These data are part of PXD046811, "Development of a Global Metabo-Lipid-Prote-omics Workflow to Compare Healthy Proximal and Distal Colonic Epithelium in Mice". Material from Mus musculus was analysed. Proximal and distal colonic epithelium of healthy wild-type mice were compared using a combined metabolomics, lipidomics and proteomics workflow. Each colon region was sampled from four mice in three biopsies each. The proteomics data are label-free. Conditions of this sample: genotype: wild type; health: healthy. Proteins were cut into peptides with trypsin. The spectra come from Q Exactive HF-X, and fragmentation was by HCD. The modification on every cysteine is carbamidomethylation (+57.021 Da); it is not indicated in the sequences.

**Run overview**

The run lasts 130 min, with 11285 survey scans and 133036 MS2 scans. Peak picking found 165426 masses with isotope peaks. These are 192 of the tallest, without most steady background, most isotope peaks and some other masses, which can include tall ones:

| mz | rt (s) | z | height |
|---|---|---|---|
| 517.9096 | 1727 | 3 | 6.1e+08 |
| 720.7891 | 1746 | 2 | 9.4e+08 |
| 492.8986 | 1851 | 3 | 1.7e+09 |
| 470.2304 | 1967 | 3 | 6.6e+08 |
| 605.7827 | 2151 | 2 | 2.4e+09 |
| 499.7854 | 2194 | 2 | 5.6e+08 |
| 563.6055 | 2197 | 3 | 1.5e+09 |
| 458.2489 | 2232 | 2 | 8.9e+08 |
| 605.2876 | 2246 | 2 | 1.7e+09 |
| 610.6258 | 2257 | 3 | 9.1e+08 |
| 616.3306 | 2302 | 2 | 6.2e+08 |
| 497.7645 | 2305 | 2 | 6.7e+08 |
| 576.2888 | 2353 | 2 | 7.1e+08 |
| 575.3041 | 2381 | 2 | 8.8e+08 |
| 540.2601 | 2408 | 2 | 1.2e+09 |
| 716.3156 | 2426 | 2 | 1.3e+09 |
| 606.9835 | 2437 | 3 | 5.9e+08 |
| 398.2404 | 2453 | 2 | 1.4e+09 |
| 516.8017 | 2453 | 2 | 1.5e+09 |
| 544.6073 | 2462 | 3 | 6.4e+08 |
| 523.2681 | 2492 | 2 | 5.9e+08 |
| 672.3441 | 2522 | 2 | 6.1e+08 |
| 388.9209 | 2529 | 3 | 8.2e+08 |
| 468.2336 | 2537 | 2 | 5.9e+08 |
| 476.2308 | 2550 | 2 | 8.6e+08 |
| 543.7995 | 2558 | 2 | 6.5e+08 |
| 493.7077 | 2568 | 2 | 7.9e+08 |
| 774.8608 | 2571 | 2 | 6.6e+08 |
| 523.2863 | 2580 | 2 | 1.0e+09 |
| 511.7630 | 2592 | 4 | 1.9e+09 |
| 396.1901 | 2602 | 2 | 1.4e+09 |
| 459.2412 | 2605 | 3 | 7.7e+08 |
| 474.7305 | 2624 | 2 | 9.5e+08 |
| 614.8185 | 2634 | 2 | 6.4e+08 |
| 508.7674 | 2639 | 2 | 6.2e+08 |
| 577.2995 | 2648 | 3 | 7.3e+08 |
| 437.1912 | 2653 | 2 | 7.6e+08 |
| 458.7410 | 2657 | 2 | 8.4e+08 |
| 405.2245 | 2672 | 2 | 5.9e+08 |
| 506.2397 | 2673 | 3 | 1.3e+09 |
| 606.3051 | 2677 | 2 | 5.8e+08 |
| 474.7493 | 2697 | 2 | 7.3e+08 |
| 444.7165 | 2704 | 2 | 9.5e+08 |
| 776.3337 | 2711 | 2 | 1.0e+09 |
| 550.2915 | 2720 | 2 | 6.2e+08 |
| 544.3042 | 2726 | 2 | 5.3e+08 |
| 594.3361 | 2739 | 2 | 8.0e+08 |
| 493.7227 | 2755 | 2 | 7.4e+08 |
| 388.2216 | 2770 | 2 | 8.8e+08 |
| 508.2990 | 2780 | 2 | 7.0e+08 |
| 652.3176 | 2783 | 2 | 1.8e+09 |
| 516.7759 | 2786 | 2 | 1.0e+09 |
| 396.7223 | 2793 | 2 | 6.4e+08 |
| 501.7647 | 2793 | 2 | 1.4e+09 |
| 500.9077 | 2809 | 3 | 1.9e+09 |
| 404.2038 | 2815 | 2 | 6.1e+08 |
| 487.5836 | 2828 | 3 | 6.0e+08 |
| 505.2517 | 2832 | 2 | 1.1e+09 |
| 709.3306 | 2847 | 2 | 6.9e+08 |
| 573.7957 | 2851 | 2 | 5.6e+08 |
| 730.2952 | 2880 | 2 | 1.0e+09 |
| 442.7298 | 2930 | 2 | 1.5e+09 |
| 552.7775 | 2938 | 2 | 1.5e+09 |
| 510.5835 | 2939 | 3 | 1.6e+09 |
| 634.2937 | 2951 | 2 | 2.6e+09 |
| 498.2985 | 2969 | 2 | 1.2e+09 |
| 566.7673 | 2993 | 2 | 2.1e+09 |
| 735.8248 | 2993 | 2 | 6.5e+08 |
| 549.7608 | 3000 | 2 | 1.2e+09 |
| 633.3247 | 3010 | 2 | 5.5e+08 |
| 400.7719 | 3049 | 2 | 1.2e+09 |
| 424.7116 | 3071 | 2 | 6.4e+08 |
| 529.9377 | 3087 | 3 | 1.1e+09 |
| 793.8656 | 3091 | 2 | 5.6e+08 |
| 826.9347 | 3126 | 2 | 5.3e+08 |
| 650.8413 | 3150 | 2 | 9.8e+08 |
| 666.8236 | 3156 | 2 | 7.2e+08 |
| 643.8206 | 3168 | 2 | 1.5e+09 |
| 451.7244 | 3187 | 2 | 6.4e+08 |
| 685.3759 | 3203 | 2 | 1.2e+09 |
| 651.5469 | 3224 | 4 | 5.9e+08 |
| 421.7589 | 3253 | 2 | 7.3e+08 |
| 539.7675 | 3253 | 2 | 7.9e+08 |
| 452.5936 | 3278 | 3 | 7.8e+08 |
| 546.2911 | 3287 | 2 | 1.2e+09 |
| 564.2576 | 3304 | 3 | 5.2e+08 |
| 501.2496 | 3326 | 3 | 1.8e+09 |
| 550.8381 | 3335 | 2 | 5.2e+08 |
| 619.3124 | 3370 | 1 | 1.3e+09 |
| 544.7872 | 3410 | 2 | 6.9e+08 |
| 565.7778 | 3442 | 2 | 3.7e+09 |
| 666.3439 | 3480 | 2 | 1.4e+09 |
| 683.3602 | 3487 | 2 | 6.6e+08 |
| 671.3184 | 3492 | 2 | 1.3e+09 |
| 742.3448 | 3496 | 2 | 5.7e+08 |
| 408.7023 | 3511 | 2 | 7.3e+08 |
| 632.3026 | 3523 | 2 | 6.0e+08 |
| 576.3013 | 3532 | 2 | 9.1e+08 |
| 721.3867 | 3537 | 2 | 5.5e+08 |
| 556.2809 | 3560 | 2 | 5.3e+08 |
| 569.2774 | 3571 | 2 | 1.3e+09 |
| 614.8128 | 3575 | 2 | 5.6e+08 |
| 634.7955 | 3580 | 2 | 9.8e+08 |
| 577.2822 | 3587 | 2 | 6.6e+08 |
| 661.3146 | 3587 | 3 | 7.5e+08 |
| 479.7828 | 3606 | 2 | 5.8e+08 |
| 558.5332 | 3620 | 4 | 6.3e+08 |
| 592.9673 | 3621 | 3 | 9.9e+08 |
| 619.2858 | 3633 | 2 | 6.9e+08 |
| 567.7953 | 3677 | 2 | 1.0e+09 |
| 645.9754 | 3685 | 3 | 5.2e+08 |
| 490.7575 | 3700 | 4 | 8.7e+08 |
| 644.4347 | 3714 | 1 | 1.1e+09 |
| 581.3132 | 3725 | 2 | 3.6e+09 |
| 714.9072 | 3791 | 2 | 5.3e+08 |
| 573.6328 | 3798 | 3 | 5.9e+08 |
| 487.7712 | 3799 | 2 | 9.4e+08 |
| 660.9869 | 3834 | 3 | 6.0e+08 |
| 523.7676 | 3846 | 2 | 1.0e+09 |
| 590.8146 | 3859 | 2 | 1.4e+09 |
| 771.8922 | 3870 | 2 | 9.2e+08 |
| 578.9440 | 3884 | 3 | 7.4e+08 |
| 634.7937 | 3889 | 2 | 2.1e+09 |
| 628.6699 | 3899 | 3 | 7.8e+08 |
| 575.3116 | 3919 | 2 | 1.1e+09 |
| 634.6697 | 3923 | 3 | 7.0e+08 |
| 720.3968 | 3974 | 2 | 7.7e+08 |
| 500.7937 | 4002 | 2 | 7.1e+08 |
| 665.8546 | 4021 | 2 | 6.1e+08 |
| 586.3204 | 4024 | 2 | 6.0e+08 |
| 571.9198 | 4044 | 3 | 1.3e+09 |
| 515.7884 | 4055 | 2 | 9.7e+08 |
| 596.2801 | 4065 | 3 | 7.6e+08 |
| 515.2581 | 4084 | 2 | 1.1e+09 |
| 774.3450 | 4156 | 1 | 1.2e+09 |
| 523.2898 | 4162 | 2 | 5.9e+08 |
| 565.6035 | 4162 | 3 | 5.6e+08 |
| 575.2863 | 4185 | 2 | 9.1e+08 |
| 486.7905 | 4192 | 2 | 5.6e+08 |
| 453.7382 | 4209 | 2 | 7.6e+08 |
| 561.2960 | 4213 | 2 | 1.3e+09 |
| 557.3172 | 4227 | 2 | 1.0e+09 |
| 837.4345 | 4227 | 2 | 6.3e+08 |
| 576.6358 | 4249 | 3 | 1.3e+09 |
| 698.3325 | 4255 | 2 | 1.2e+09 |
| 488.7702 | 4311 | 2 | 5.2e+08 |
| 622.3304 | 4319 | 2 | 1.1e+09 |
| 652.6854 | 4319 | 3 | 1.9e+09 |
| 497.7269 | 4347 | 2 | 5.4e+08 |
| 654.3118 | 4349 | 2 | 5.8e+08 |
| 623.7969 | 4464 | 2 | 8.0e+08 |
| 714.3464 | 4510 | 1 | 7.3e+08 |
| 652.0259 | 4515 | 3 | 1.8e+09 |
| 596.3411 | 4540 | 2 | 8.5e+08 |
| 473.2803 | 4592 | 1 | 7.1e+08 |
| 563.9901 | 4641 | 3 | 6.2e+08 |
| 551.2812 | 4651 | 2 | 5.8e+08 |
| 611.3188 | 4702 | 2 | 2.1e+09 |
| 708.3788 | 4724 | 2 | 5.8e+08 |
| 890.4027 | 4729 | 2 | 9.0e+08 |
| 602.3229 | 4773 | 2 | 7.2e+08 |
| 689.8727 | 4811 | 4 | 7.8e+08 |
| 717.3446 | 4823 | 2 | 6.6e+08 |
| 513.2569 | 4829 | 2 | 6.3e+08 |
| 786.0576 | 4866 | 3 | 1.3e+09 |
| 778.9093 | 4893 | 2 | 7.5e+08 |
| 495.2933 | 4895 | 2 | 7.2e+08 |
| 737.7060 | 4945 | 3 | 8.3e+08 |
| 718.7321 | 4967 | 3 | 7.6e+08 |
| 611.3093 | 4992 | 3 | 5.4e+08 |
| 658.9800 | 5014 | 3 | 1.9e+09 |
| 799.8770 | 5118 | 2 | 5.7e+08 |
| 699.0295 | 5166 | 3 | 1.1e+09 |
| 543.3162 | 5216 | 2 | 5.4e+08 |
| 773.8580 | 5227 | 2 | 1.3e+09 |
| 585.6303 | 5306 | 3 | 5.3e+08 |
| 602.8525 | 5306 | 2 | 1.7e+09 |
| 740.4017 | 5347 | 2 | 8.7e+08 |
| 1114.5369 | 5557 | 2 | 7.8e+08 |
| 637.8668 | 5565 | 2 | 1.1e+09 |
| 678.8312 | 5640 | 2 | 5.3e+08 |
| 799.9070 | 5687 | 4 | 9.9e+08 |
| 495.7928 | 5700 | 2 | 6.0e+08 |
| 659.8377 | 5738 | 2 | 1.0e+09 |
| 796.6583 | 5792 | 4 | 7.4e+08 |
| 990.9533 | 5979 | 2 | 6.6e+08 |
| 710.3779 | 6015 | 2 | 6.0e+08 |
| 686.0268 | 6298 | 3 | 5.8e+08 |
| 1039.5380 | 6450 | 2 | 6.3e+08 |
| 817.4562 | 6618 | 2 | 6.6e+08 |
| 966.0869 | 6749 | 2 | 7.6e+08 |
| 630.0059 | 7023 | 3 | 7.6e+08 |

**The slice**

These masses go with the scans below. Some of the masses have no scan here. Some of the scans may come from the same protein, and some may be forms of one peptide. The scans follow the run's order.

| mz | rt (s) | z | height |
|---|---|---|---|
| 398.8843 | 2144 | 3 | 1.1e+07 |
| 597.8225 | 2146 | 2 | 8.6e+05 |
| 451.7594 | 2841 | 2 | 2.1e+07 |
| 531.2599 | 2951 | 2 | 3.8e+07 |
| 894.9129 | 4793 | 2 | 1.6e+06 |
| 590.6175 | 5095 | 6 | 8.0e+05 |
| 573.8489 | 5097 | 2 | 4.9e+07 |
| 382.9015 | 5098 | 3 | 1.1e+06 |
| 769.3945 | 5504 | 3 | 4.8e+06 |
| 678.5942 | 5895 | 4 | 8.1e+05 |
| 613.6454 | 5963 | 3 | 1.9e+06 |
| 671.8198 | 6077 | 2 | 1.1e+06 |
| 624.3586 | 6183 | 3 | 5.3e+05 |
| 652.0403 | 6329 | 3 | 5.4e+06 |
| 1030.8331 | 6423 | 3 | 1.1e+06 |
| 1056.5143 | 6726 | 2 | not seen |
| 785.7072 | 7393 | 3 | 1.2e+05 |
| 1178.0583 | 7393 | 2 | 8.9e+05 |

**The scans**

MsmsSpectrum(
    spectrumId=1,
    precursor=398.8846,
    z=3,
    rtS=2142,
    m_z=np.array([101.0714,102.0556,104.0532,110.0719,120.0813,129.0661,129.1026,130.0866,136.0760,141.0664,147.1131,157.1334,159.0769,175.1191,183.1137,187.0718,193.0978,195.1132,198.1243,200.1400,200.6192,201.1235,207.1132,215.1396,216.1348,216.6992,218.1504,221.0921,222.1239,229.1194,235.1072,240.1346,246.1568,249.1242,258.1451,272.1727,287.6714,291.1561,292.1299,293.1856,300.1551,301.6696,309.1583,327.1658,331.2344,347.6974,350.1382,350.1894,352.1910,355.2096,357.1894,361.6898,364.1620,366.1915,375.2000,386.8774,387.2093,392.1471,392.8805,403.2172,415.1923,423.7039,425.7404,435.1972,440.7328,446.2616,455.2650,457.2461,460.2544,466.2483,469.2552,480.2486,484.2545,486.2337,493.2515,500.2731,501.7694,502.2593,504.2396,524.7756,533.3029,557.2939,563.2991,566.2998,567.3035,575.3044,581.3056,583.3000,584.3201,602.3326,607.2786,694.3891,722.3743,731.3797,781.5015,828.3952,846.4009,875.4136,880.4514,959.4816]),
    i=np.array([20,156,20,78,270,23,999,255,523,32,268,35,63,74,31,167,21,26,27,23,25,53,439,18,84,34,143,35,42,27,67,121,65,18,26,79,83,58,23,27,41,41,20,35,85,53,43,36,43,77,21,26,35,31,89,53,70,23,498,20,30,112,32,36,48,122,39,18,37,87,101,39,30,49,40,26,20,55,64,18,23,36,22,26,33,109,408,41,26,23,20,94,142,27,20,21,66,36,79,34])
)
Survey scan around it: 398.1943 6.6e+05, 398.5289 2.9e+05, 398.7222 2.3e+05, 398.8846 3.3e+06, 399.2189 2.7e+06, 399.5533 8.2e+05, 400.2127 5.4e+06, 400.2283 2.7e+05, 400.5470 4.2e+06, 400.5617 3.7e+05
Peaks accounted for:
147.1131 y1
218.1504 y2
331.2344 y3
446.2616 y4
575.3044 y5
722.3743 y6
361.6898 y6++
425.7404 y7++
469.2552 y8++
533.3029 y9++
258.1451 b2
375.2000 b6++
524.7756 b9++
129.1026 y1-H2O
130.0866 y1-NH3
200.1400 y2-H2O
201.1235 y2-NH3
557.2939 y5-H2O
240.1346 b2-H2O
327.1658 b3-H2O
455.2650 b4-H2O
602.3326 b5-H2O
301.6696 b5-H2O++
731.3797 b6-H2O
366.1915 b6-H2O++
846.4009 b7-H2O
423.7039 b7-H2O++
959.4816 b8-H2O
480.2486 b8-H2O++
102.0556 a1
392.8805 prec-H2O+++
300.1551 int DLA
392.1471 int FED
120.0813 immonium F
Shortlist: {"EKSKFEDLAK": 0.99}
Protein: High mobility group protein B2 (Hmgb2, P30681)

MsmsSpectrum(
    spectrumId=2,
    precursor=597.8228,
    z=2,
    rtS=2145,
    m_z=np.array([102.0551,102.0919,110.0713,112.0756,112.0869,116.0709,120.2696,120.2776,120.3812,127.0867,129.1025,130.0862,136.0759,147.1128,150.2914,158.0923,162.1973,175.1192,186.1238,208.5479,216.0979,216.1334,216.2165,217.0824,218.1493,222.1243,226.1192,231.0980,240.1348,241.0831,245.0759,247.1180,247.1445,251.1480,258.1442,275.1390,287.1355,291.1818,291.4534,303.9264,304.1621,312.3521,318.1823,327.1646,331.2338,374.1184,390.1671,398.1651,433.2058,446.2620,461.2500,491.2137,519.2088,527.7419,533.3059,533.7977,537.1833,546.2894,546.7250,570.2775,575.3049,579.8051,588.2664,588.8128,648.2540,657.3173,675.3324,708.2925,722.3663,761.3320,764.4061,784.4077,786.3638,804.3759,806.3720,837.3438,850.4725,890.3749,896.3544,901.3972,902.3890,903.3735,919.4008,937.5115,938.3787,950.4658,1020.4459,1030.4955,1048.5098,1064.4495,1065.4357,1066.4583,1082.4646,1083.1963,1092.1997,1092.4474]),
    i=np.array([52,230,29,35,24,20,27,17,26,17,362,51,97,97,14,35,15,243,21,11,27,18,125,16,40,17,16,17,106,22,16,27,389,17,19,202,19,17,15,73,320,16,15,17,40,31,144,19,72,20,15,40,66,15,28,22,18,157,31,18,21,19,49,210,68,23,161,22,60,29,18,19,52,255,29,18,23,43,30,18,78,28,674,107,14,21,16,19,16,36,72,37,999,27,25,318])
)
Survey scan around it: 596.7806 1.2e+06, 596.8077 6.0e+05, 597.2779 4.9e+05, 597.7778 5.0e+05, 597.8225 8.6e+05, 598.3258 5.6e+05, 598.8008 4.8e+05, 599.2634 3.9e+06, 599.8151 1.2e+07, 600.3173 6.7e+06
The same neutral mass as scan 1, at another charge and at about the same time. Recurring here: scan 1's b2, y1, y2, y3, y4, y5, y6 and y9++.
Peaks accounted for:
147.1128 y1
218.1493 y2
331.2338 y3
446.2620 y4
575.3049 y5
722.3663 y6
850.4725 y7
937.5115 y8
533.3059 y9++
258.1442 b2
129.1025 y1-H2O
130.0862 y1-NH3
240.1348 b2-H2O
327.1646 b3-H2O
102.0551 a1
588.8128 prec-H2O++
Shortlist: {"EKSKFEDLAK": 0.90}
Protein: High mobility group protein B2 (Hmgb2, P30681)

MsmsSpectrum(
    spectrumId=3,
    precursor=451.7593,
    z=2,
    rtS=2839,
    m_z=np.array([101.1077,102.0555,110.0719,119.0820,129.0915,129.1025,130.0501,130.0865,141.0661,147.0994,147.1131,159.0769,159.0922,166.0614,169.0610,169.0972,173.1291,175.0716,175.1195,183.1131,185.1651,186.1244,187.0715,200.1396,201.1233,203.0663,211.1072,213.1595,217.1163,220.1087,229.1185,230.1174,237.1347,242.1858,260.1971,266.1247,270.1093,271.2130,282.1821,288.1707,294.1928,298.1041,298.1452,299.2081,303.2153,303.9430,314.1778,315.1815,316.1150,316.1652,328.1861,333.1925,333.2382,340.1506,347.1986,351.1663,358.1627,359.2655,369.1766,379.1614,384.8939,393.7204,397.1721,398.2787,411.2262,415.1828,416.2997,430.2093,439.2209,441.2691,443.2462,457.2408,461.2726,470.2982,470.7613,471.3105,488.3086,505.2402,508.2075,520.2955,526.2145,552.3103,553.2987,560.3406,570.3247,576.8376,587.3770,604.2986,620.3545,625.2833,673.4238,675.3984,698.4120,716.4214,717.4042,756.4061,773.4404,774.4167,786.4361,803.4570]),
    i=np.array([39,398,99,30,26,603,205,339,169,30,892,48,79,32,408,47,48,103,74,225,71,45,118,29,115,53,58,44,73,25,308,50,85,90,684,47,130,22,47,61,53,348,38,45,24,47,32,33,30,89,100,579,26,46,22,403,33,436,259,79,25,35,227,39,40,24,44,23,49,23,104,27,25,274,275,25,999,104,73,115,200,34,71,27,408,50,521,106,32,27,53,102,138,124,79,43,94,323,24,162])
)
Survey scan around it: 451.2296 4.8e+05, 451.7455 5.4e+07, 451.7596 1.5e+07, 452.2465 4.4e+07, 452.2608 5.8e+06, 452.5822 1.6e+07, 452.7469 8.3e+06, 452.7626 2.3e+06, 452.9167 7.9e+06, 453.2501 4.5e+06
Peaks accounted for:
147.1131 y1
333.1925 y2
505.2402 y4
774.4167 y7
186.1244 b2
299.2081 b3
398.2787 b4
570.3247 b6
756.4061 b7
129.1025 y1-H2O
130.0865 y1-NH3
315.1815 y2-H2O
316.1652 y2-NH3
430.2093 y3-H2O
169.0972 b2-NH3
282.1821 b3-NH3
552.3103 b6-H2O
553.2987 b6-NH3
101.1077 a1
271.2130 a3
443.2462 prec-NH3++
159.0922 immonium W
Shortlist: {"KGIVGDWK": 0.99}
Protein: Sulfotransferase 1B1 (Sult1b1, Q9QWG7)
Another precursor seems to contribute: EGEVEVLK (2+), giving b2 187.0715, y2 260.1971, b3 316.1150, y3 359.2655, b4 415.1828, y4 488.3086, y5 587.3770, y6 716.4214, y7 773.4404

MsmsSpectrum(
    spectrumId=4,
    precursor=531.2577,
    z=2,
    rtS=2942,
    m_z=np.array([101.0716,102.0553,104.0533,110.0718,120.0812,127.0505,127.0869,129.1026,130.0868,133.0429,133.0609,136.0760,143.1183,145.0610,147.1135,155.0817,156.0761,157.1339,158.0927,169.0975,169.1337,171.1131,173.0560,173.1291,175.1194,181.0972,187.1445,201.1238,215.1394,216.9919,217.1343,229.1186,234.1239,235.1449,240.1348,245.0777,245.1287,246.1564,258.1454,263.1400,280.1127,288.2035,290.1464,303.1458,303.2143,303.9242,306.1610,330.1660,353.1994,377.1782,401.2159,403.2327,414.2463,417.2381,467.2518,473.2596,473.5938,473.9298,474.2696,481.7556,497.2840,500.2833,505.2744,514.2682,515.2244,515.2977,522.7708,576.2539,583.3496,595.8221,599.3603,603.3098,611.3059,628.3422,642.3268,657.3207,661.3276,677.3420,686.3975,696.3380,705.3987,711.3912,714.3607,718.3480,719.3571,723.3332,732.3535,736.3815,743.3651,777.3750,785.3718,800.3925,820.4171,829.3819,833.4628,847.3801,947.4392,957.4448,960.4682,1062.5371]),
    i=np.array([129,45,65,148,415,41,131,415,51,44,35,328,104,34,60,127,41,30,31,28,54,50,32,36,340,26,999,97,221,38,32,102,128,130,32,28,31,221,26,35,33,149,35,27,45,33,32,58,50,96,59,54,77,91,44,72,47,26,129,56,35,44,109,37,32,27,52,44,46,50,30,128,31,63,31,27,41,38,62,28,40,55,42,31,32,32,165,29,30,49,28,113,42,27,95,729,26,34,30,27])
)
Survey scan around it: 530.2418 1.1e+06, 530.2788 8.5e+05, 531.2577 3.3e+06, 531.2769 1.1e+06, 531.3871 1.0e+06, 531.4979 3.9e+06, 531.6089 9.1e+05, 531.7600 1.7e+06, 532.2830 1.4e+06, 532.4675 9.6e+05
Peaks accounted for:
175.1194 y1
290.1464 y2
403.2327 y3
474.2696 y4
603.3098 y5
732.3535 y6
847.3801 y7
960.4682 y8
215.1394 b2
330.1660 b3
158.0927 y1-NH3
187.1445 a2
102.0553 immonium E
Shortlist: {"TLDEEALDR": 0.99}
Protein: Sulfotransferase 1B1 (Sult1b1, Q9QWG7)

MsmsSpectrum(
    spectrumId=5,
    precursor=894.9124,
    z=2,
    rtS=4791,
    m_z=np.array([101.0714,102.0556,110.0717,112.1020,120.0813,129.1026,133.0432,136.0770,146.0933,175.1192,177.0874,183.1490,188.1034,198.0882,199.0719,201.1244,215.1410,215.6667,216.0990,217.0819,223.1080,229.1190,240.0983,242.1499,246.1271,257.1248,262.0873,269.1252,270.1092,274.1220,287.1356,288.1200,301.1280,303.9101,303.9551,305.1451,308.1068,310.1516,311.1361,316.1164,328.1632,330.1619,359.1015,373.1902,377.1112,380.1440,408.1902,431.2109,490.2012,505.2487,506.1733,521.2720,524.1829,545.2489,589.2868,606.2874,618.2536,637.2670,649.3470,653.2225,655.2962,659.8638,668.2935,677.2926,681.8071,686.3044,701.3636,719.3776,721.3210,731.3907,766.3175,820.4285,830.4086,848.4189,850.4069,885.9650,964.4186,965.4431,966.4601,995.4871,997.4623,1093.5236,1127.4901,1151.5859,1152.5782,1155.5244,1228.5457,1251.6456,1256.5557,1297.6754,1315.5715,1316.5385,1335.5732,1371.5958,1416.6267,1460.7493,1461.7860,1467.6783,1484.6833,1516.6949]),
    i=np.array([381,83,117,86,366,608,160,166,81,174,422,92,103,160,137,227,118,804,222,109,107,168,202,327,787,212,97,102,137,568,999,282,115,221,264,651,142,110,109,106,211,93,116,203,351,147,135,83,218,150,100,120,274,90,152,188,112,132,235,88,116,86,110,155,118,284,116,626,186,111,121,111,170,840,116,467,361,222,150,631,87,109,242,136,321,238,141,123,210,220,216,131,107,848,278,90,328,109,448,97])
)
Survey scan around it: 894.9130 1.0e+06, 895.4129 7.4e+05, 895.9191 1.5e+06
Peaks accounted for:
177.0874 y2
305.1451 y3
505.2487 b5
606.2874 b6
719.3776 b7
848.4189 b8
995.4871 b9
1155.5244 b10
1256.5557 b11
1371.5958 b12
686.3044 b12++
1484.6833 b13
287.1356 y3-H2O
288.1200 y3-NH3
701.3636 b7-H2O
830.4086 b8-H2O
677.2926 b12-H2O++
1467.6783 b13-NH3
820.4285 a8
359.1015 int CTD-H2O
377.1112 int CTD
490.2012 int CTDI
524.1829 int FCTD
101.0714 immonium Q
102.0556 immonium E
120.0813 immonium F
133.0432 immonium C(cam)
Shortlist: {"KMSGTTLEFCTDIQSA": 0.99}
Protein: Sulfotransferase 1B1 (Sult1b1, Q9QWG7)

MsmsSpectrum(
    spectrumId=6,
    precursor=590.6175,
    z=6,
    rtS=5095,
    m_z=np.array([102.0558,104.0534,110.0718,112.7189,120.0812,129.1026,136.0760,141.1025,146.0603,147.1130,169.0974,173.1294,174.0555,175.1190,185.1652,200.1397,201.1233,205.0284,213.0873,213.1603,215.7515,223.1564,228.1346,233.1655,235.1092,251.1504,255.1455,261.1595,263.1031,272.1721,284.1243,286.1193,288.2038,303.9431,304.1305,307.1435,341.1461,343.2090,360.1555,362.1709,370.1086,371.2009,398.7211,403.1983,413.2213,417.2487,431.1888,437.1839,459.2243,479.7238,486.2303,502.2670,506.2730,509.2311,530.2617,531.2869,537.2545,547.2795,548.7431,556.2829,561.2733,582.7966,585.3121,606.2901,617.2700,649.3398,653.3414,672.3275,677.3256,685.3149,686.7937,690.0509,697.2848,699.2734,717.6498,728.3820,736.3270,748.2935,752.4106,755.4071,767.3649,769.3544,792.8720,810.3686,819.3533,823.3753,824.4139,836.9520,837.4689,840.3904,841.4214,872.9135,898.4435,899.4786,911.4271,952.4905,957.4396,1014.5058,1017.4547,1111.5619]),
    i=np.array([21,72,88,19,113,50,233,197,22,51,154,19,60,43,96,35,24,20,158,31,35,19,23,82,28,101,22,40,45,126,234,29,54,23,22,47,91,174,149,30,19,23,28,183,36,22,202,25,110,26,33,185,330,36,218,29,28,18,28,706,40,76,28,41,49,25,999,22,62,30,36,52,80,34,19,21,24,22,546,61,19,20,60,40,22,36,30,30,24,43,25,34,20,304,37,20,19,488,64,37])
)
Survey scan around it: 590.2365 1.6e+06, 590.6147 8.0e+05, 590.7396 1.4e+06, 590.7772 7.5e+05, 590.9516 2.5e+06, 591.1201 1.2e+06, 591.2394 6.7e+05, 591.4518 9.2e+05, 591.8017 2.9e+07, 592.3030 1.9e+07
Peaks accounted for:
147.1130 y1
371.2009 y3
486.2303 y4
617.2700 y5
819.3533 y7
1017.4547 y9
509.2311 y9++
823.3753 y14++
872.9135 y15++
213.1603 b2
792.8720 b13++
561.2733 b14+++
841.4214 b21+++
129.1026 y1-H2O
235.1092 y4-NH3++
185.1652 a2
102.0558 immonium E
104.0534 immonium M
110.0718 immonium H
120.0812 immonium F
136.0760 immonium Y
Shortlist: {"IVHHTSFEMMKENPLVNYTHLPTAMMDHSK": 0.90}
Protein: Sulfotransferase 1B1 (Sult1b1, Q9QWG7)

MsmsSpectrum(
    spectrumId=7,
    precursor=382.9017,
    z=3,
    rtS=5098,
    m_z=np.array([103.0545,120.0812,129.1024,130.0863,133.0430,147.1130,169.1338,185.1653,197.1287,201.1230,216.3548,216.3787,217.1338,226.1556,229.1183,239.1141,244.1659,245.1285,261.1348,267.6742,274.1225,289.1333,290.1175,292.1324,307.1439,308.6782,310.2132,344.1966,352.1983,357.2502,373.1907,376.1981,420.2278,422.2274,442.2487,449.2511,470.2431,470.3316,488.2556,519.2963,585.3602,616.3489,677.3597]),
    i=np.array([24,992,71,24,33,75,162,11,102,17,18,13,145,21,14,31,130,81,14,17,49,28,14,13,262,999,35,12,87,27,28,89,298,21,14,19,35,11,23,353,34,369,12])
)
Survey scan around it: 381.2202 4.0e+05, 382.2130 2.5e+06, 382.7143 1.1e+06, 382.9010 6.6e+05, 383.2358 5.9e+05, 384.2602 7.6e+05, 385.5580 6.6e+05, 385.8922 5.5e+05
Peaks accounted for:
147.1130 y1
244.1659 y2
357.2502 y3
470.3316 y4
585.3602 y5
239.1141 b2
352.1983 b3
449.2511 b4
677.3597 b6
129.1024 y1-H2O
130.0863 y1-NH3
226.1556 y2-H2O
Shortlist: {"THLPIDLLPK": 0.90}
Protein: Sulfotransferase 1B1 (Sult1b1, Q9QWG7)

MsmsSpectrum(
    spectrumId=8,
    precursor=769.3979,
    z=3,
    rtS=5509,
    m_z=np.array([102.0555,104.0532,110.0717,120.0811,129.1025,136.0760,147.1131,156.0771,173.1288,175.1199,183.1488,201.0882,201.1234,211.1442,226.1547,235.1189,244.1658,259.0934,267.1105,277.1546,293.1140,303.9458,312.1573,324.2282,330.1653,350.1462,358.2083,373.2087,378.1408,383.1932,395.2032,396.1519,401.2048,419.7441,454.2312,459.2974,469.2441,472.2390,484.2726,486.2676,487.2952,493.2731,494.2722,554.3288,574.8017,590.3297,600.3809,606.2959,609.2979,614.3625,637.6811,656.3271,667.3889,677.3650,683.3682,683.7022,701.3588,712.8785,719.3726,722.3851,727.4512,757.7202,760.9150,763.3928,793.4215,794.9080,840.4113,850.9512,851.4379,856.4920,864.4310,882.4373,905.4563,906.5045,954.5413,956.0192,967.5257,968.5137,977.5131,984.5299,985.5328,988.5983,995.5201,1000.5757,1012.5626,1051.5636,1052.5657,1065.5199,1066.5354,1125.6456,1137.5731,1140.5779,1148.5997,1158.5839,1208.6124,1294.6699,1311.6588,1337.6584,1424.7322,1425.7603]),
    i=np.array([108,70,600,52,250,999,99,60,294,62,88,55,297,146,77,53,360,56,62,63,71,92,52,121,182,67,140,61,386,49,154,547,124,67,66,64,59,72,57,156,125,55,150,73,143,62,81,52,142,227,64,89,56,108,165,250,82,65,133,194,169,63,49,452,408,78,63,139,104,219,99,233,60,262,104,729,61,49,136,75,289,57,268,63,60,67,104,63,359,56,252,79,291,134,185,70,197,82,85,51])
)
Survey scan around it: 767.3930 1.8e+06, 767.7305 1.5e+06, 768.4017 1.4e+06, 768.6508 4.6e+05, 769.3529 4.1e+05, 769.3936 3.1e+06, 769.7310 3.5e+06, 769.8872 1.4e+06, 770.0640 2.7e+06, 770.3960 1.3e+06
Peaks accounted for:
147.1131 y1
244.1658 y2
358.2083 y3
486.2676 y4
614.3625 y5
727.4512 y6
856.4920 y7
985.5328 y8
493.2731 y8++
1148.5997 y9
574.8017 y9++
1311.6588 y10
656.3271 y10++
1424.7322 y11
712.8785 y11++
850.9512 y13++
956.0192 y15++
637.6811 y15+++
683.3682 y16+++
259.0934 b2
396.1519 b3
719.3726 b6
882.4373 b7
995.5201 b8
1158.5839 b9
129.1025 y1-H2O
226.1547 y2-H2O
469.2441 y4-NH3
419.7441 y7-H2O++
967.5257 y8-H2O
968.5137 y8-NH3
378.1408 b3-H2O
701.3588 b6-H2O
864.4310 b7-H2O
977.5131 b8-H2O
1140.5779 b9-H2O
102.0555 a1
763.3928 prec-H2O+++
183.1488 int PL-CO
211.1442 int PL
235.1189 int HP
267.1105 int EH
277.1546 int LY
293.1140 int YE
324.2282 int PLL
487.2952 int PLLY
600.3809 int PLLYL
110.0717 immonium H
136.0760 immonium Y
683.7022 y16+++ 13C
Shortlist: {"EEHPLLYLYYEELKQNPK": 0.99}
Protein: Sulfotransferase 1B1 (Sult1b1, Q9QWG7)
Another precursor seems to contribute: SLEAACLALDVGYR (2+), giving y1 175.1199, b2 201.1234, b3 330.1653, y3 395.2032, b4 401.2048, b5 472.2390, y4 494.2722, y5 609.2979, y6 722.3851, y7 793.4215, y8 906.5045, y9 1066.5354, y10 1137.5731, y11 1208.6124, y12 1337.6584

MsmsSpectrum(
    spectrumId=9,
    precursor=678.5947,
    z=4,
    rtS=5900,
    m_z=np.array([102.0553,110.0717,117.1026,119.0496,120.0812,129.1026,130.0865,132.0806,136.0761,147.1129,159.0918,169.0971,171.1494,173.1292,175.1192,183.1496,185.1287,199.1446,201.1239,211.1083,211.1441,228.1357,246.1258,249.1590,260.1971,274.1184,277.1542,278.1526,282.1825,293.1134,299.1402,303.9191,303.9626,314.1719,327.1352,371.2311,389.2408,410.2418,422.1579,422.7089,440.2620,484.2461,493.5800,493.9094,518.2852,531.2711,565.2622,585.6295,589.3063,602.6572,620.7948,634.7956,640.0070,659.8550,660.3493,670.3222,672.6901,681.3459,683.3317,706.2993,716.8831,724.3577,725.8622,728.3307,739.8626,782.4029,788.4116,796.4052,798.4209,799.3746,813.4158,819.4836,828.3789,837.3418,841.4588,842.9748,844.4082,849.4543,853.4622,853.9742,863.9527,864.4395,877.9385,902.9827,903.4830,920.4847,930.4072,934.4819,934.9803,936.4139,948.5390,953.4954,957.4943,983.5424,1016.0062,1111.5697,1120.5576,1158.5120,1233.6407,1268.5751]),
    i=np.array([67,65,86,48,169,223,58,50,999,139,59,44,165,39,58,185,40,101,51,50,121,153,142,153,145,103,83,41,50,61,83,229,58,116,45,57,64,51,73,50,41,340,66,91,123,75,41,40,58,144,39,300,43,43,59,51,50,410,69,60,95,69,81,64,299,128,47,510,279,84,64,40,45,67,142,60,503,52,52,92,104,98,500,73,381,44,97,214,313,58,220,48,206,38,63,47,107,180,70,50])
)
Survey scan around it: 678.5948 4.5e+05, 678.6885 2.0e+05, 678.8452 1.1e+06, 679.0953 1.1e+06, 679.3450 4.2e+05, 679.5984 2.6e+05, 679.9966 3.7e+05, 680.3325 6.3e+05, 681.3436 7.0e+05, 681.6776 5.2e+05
Peaks accounted for:
147.1129 y1
260.1971 y2
389.2408 y3
518.2852 y4
681.3459 y5
844.4082 y6
422.7089 y6++
957.4943 y7
1120.5576 y8
1233.6407 y9
813.4158 y18+++
274.1184 b2
1268.5751 b9
634.7956 b9++
739.8626 b11++
493.5800 b11+++
796.4052 b12++
531.2711 b12+++
877.9385 b13++
585.6295 b13+++
934.4819 b14++
1016.0062 b15++
129.1026 y1-H2O
130.0865 y1-NH3
371.2311 y3-H2O
782.4029 y12-NH3++
246.1258 a2
183.1496 int PL-CO
211.1441 int PL
249.1590 int LY-CO
277.1542 int LY
293.1134 int YE
299.1402 int YY-CO
327.1352 int YY
422.1579 int YEE
102.0553 immonium E
110.0717 immonium H
136.0761 immonium Y
159.0918 immonium W
934.9803 b14++ 13C
Shortlist: {"SWWEKREEHPLLYLYYEELK": 0.99}
Protein: Sulfotransferase 1B1 (Sult1b1, Q9QWG7)

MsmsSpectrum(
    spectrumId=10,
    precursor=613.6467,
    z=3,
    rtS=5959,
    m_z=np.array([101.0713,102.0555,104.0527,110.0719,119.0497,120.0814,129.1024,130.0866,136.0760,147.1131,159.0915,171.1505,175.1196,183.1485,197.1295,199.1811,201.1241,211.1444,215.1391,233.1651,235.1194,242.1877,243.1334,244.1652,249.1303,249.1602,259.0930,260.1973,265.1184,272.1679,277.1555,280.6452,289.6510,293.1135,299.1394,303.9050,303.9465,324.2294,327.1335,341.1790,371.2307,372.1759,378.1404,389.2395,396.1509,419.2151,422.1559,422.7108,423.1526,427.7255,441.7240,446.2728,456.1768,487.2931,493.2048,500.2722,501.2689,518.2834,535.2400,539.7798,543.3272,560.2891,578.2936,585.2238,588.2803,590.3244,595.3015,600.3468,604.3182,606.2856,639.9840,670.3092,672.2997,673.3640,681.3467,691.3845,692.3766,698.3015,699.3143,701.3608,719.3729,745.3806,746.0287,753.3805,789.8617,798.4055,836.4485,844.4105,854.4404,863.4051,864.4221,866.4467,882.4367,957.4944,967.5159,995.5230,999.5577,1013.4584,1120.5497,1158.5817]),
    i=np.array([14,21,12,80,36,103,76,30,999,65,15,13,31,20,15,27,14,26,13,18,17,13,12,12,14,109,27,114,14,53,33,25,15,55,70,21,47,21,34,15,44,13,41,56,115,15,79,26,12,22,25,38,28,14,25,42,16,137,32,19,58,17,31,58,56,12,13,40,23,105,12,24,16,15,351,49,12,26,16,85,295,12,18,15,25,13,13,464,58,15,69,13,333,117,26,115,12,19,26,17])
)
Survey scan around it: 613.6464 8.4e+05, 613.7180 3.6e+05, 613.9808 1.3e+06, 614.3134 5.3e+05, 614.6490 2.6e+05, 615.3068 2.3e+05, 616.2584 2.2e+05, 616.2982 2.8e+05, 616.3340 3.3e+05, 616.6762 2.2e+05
Relative to scan 8, the neutral mass is about 467.25 Da lighter. Recurring here: that scan's b2, b3, b6, b7, b8, b9 and y1. Shifted by that mass, divided by the ion's charge: scan 8's y6 to 260.1973 (y2 here), y7 to 389.2395 (y3 here), y8 to 518.2834 (y4 here), y9 to 681.3467 (y5 here), y9++ to 341.1790 (y5++ here).
Peaks accounted for:
147.1131 y1
260.1973 y2
389.2395 y3
518.2834 y4
681.3467 y5
341.1790 y5++
844.4105 y6
422.7108 y6++
957.4944 y7
1120.5497 y8
259.0930 b2
396.1509 b3
493.2048 b4
606.2856 b5
719.3729 b6
882.4367 b7
441.7240 b7++
995.5230 b8
1158.5817 b9
129.1024 y1-H2O
130.0866 y1-NH3
242.1877 y2-H2O
371.2307 y3-H2O
500.2722 y4-H2O
378.1404 b3-H2O
588.2803 b5-H2O
701.3608 b6-H2O
864.4221 b7-H2O
102.0555 a1
578.2936 a5
854.4404 a7
183.1485 int PL-CO
211.1444 int PL
215.1391 int EL-CO
235.1194 int HP
243.1334 int EL
249.1602 int LY-CO
265.1184 int YE-CO
277.1555 int LY
293.1135 int YE
299.1394 int YY-CO
324.2294 int PLL
327.1335 int YY
372.1759 int EEL
422.1559 int YEE
456.1768 int YYE
487.2931 int PLLY
535.2400 int YEEL
585.2238 int YYEE
110.0719 immonium H
136.0760 immonium Y
Shortlist: {"EEHPLLYLYYEELK": 0.99}
Protein: Sulfotransferase 1B1 (Sult1b1, Q9QWG7)

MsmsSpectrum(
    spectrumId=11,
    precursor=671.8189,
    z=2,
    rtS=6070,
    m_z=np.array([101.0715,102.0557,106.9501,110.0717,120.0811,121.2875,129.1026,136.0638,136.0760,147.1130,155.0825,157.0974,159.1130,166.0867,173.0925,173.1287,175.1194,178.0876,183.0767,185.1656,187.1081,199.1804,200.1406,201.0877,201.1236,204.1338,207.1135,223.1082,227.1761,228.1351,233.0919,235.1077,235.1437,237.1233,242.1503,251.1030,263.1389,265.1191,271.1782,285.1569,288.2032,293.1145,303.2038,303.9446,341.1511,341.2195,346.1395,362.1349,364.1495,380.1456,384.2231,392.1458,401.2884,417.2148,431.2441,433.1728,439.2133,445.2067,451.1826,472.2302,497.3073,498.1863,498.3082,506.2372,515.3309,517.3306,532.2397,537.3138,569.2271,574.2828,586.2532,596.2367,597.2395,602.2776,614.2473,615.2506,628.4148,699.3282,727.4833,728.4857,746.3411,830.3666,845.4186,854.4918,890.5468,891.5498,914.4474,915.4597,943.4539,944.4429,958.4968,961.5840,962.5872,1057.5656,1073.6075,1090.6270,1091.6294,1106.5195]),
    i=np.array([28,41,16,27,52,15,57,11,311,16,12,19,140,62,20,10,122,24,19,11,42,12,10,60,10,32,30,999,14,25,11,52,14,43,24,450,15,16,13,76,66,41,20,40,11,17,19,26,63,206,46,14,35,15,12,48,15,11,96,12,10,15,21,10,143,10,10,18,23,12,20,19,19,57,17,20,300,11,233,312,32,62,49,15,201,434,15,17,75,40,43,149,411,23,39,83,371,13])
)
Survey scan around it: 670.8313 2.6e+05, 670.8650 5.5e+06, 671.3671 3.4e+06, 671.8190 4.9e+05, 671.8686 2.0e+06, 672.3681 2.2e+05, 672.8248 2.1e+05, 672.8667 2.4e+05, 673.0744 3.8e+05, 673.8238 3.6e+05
Peaks accounted for:
166.0867 y1
237.1233 y2
439.2133 b4
602.2776 b5
699.3282 b6
830.3666 b7
943.4539 b8
472.2302 b8++
1106.5195 b9
574.2828 a5
915.4597 a8
110.0717 immonium H
120.0811 immonium F
136.0760 immonium Y
Shortlist: {"MIHGYPMIYAF": 0.85}
Protein: Sulfotransferase 1B1 (Sult1b1, Q9QWG7)

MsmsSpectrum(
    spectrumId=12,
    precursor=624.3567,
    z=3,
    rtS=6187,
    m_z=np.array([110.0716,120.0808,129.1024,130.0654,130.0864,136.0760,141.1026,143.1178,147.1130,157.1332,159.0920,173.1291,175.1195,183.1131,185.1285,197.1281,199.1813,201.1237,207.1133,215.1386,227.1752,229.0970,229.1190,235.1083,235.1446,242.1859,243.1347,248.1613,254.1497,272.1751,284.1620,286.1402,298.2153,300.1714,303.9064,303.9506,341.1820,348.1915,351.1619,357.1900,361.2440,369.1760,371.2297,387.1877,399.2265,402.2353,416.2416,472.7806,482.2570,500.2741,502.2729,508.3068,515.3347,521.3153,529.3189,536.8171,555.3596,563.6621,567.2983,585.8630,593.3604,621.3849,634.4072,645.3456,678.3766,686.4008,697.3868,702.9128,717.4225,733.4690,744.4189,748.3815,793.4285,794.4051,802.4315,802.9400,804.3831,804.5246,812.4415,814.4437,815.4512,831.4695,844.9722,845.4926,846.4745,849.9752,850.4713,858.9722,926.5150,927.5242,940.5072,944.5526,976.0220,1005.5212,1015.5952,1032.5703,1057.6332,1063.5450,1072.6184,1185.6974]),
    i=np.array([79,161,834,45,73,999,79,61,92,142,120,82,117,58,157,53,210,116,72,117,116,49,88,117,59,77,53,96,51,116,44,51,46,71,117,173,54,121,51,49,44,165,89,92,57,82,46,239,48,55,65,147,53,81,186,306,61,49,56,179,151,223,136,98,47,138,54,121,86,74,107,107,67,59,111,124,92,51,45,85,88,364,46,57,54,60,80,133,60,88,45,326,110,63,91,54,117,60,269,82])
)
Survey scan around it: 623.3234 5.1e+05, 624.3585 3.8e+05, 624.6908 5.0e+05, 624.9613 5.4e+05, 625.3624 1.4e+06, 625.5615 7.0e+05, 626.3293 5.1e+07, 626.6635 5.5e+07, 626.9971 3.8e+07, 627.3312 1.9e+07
Peaks accounted for:
175.1195 y1
521.3153 y4
634.4072 y5
733.4690 y6
804.5246 y7
1015.5952 y9
508.3068 y9++
1072.6184 y10
536.8171 y10++
1185.6974 y11
593.3604 y11++
686.4008 y12++
229.1190 b2
286.1402 b3
387.1877 b4
500.2741 b5
369.1760 b4-H2O
482.2570 b5-H2O
201.1237 a2
357.1900 int WLG
120.0808 immonium F
159.0920 immonium W
Shortlist: {"LDGTIWLGPNAVLAFKR": 0.99}
Protein: L-2-hydroxyglutarate dehydrogenase, mitochondrial (L2hgdh, Q91YP0)

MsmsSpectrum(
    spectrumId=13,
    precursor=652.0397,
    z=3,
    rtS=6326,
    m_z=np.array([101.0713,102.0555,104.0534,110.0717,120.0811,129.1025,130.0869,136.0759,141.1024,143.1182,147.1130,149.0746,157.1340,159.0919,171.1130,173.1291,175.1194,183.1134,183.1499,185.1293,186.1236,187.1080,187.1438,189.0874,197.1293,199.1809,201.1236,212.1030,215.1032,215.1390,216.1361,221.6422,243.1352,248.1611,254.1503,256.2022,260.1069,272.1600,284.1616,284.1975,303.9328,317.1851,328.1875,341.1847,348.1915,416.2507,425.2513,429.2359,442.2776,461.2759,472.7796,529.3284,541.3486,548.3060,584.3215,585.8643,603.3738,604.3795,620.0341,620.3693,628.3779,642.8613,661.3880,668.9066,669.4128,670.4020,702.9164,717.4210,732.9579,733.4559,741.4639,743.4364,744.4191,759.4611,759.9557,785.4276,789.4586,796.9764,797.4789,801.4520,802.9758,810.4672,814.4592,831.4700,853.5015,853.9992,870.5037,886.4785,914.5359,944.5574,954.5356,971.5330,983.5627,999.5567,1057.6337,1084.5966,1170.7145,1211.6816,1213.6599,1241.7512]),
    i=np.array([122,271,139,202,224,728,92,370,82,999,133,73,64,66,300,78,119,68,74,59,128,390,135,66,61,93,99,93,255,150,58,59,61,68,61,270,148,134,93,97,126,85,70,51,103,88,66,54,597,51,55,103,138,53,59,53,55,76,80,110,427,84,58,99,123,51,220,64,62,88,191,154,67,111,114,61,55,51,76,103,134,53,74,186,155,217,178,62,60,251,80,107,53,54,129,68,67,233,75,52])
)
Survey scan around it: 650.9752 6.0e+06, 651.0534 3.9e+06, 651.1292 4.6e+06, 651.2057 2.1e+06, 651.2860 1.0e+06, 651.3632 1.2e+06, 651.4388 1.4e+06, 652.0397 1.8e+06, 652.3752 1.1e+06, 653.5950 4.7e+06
Peaks accounted for:
175.1194 y1
442.2776 y4
221.6422 y4++
541.3486 y5
628.3779 y6
741.4639 y7
870.5037 y8
1211.6816 y11
215.1032 b2
328.1875 b3
429.2359 b4
743.4364 b7
971.5330 b9
1084.5966 b10
1213.6599 b11
425.2513 y4-NH3
187.1080 a2
254.1503 int VPG
284.1616 int SVP
317.1851 int TSK
341.1847 int SVPG
416.2507 int TSKV
102.0555 immonium E
104.0534 immonium M
Shortlist: {"DVITSKVPMLELSVPGIR": 0.99}
Protein: Sulfotransferase 1B1 (Sult1b1, Q9QWG7)

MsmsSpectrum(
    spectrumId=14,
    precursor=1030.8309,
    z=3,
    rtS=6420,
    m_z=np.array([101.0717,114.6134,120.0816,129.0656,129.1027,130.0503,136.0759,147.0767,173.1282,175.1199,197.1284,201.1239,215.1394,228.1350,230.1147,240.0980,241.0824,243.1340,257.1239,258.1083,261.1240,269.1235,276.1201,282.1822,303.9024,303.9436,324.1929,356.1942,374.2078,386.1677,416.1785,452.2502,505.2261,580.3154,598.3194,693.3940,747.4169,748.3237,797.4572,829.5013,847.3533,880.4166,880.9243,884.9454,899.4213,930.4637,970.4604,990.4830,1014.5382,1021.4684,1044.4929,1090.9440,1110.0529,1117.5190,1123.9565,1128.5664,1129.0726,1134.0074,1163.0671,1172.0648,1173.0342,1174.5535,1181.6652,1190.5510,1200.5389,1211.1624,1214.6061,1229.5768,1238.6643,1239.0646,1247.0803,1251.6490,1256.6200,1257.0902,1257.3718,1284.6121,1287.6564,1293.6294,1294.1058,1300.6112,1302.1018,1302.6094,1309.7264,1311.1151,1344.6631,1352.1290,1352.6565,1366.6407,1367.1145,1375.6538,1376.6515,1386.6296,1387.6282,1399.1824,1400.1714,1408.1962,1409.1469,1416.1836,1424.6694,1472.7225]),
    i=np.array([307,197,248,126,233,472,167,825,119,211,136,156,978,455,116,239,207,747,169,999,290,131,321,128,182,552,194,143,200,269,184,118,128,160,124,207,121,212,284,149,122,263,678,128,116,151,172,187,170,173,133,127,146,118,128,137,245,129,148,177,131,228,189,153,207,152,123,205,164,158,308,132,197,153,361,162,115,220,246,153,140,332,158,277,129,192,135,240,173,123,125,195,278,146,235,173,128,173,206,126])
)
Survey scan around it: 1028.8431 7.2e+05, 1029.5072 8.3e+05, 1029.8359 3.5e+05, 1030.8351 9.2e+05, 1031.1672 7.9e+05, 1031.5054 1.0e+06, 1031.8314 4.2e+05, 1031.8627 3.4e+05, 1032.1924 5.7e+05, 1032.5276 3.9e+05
Peaks accounted for:
147.0767 y1
276.1201 y2
505.2261 y4
748.3237 y6
1134.0074 y19++
1190.5510 y20++
1247.0803 y21++
1311.1151 y22++
1424.6694 y24++
243.1340 b2
598.3194 b5
990.4830 b17++
1128.5664 b19++
1172.0648 b20++
1293.6294 b22++
1408.1962 b24++
1472.7225 b25++
129.0656 y1-H2O
130.0503 y1-NH3
258.1083 y2-H2O
386.1677 y3-H2O
1302.1018 y22-H2O++
1302.6094 y22-NH3++
1366.6407 y23-NH3++
1416.1836 y24-NH3++
324.1929 b3-H2O
452.2502 b4-H2O
580.3154 b5-H2O
693.3940 b6-H2O
1214.6061 b10-NH3
1163.0671 b20-H2O++
1256.6200 b21-NH3++
1284.6121 b22-H2O++
1399.1824 b24-H2O++
215.1394 a2
173.1282 int IS-CO
201.1239 int IS
228.1350 int VQ
230.1147 int TQ
257.1239 int QQ
356.1942 int VQQ
416.1785 int GTQE
101.0717 immonium Q
136.0759 immonium Y
1129.0726 b19++ 13C
Shortlist: {"EIVQQLIDEYHAATRPDYISWGTQEQ": 0.90}
Protein: Tubulin gamma-1 chain (Tubg1, P83887)

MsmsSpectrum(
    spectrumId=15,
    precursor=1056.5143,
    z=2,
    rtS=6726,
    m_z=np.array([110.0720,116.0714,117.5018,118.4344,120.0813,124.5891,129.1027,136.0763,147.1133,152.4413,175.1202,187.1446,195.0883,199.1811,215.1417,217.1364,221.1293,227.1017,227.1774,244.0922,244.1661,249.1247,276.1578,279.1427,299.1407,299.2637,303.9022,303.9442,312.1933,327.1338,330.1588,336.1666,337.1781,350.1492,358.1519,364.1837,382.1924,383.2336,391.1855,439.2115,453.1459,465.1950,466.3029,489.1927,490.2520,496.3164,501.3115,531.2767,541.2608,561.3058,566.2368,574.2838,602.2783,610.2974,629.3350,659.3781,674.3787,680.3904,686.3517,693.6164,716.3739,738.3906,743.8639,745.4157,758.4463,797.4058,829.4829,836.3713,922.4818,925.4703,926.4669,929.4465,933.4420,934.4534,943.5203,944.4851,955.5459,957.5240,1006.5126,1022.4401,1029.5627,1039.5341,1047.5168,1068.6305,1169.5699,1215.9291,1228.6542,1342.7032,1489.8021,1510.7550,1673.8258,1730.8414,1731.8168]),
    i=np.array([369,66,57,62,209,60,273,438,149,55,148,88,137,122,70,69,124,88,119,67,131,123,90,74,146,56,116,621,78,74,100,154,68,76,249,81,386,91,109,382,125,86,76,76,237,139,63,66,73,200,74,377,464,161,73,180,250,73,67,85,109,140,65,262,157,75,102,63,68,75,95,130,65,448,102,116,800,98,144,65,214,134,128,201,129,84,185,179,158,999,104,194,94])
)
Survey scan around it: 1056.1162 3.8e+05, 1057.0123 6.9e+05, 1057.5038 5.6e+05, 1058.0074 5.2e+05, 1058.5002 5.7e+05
Relative to scan 11, the neutral mass is about 769.39 Da heavier. Recurring here: that scan's b4 and b5. Moved by the same mass: that scan's y2 to 1006.5126 (y8 here).
Peaks accounted for:
175.1202 y1
1006.5126 y8
1169.5699 y9
1510.7550 y12
1673.8258 y13
1730.8414 y14
934.4534 y15++
382.1924 b3
439.2115 b4
602.2783 b5
364.1837 b3-H2O
217.1364 a2
574.2838 a5
1047.5168 prec-H2O++
358.1519 int HGY
110.0720 immonium H
120.0813 immonium F
136.0763 immonium Y
Shortlist: {"MIHGYPMIYAFALNWER": 0.90}
Protein: Sulfotransferase 1B1 (Sult1b1, Q9QWG7)

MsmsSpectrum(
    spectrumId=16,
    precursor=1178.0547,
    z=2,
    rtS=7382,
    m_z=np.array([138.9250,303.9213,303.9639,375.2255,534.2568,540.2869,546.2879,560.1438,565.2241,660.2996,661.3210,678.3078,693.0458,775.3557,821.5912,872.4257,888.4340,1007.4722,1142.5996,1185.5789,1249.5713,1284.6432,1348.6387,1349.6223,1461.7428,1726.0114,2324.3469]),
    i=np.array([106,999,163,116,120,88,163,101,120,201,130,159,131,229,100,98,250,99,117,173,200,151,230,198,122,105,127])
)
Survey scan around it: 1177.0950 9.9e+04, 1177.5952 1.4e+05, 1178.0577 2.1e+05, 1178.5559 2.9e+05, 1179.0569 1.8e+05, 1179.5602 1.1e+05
Peaks accounted for:
375.2255 y3
546.2879 y5
661.3210 y6
775.3557 y7
888.4340 y8
1249.5713 y11
1348.6387 y12
565.2241 b5
678.3078 b6
1007.4722 b9
1185.5789 y11-CH4SO
1284.6432 y12-CH4SO
660.2996 b6-H2O
534.2568 int TTW(diox)L
Shortlist: {"SGTTW(diox)LSEIVDM(ox)VLNDGNVEK": 0.85}
Protein: Sulfotransferase 1B1 (Sult1b1, Q9QWG7)

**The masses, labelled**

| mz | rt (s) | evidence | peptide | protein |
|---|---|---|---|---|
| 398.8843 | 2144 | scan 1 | EKSKFEDLAK | Hmgb2 |
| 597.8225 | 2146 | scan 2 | EKSKFEDLAK | Hmgb2 |
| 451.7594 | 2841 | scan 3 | KGIVGDWK | Sult1b1 |
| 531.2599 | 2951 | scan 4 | TLDEEALDR | Sult1b1 |
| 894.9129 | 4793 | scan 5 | KMSGTTLEFCTDIQSA | Sult1b1 |
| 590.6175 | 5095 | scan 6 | IVHHTSFEMMKENPLVNYTHLPTAMMDHSK | Sult1b1 |
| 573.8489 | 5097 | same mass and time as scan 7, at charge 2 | THLPIDLLPK | Sult1b1 |
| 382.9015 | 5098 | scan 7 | THLPIDLLPK | Sult1b1 |
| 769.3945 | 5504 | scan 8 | EEHPLLYLYYEELKQNPK | Sult1b1 |
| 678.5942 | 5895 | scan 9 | SWWEKREEHPLLYLYYEELK | Sult1b1 |
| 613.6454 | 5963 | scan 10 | EEHPLLYLYYEELK | Sult1b1 |
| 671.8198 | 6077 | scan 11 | MIHGYPMIYAF | Sult1b1 |
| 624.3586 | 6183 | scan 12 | LDGTIWLGPNAVLAFKR | L2hgdh |
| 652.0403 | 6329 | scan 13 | DVITSKVPMLELSVPGIR | Sult1b1 |
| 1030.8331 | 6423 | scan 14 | EIVQQLIDEYHAATRPDYISWGTQEQ | Tubg1 |
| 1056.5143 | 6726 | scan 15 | MIHGYPMIYAFALNWER | Sult1b1 |
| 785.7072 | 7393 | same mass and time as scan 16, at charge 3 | SGTTW(diox)LSEIVDM(ox)VLNDGNVEK | Sult1b1 |
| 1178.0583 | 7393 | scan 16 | SGTTW(diox)LSEIVDM(ox)VLNDGNVEK | Sult1b1 |

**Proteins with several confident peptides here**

- Scans 3, 4, 5, 6, 7, 8, 9, 10, 11, 13, 15 and 16: 12 peptides of Sulfotransferase 1B1 (Sult1b1, Q9QWG7). These scans cover residues 14-30, 49-69, 73-90, 108-117, 179-202, 215-253, 259-266 and 284-299 of its 299 residues.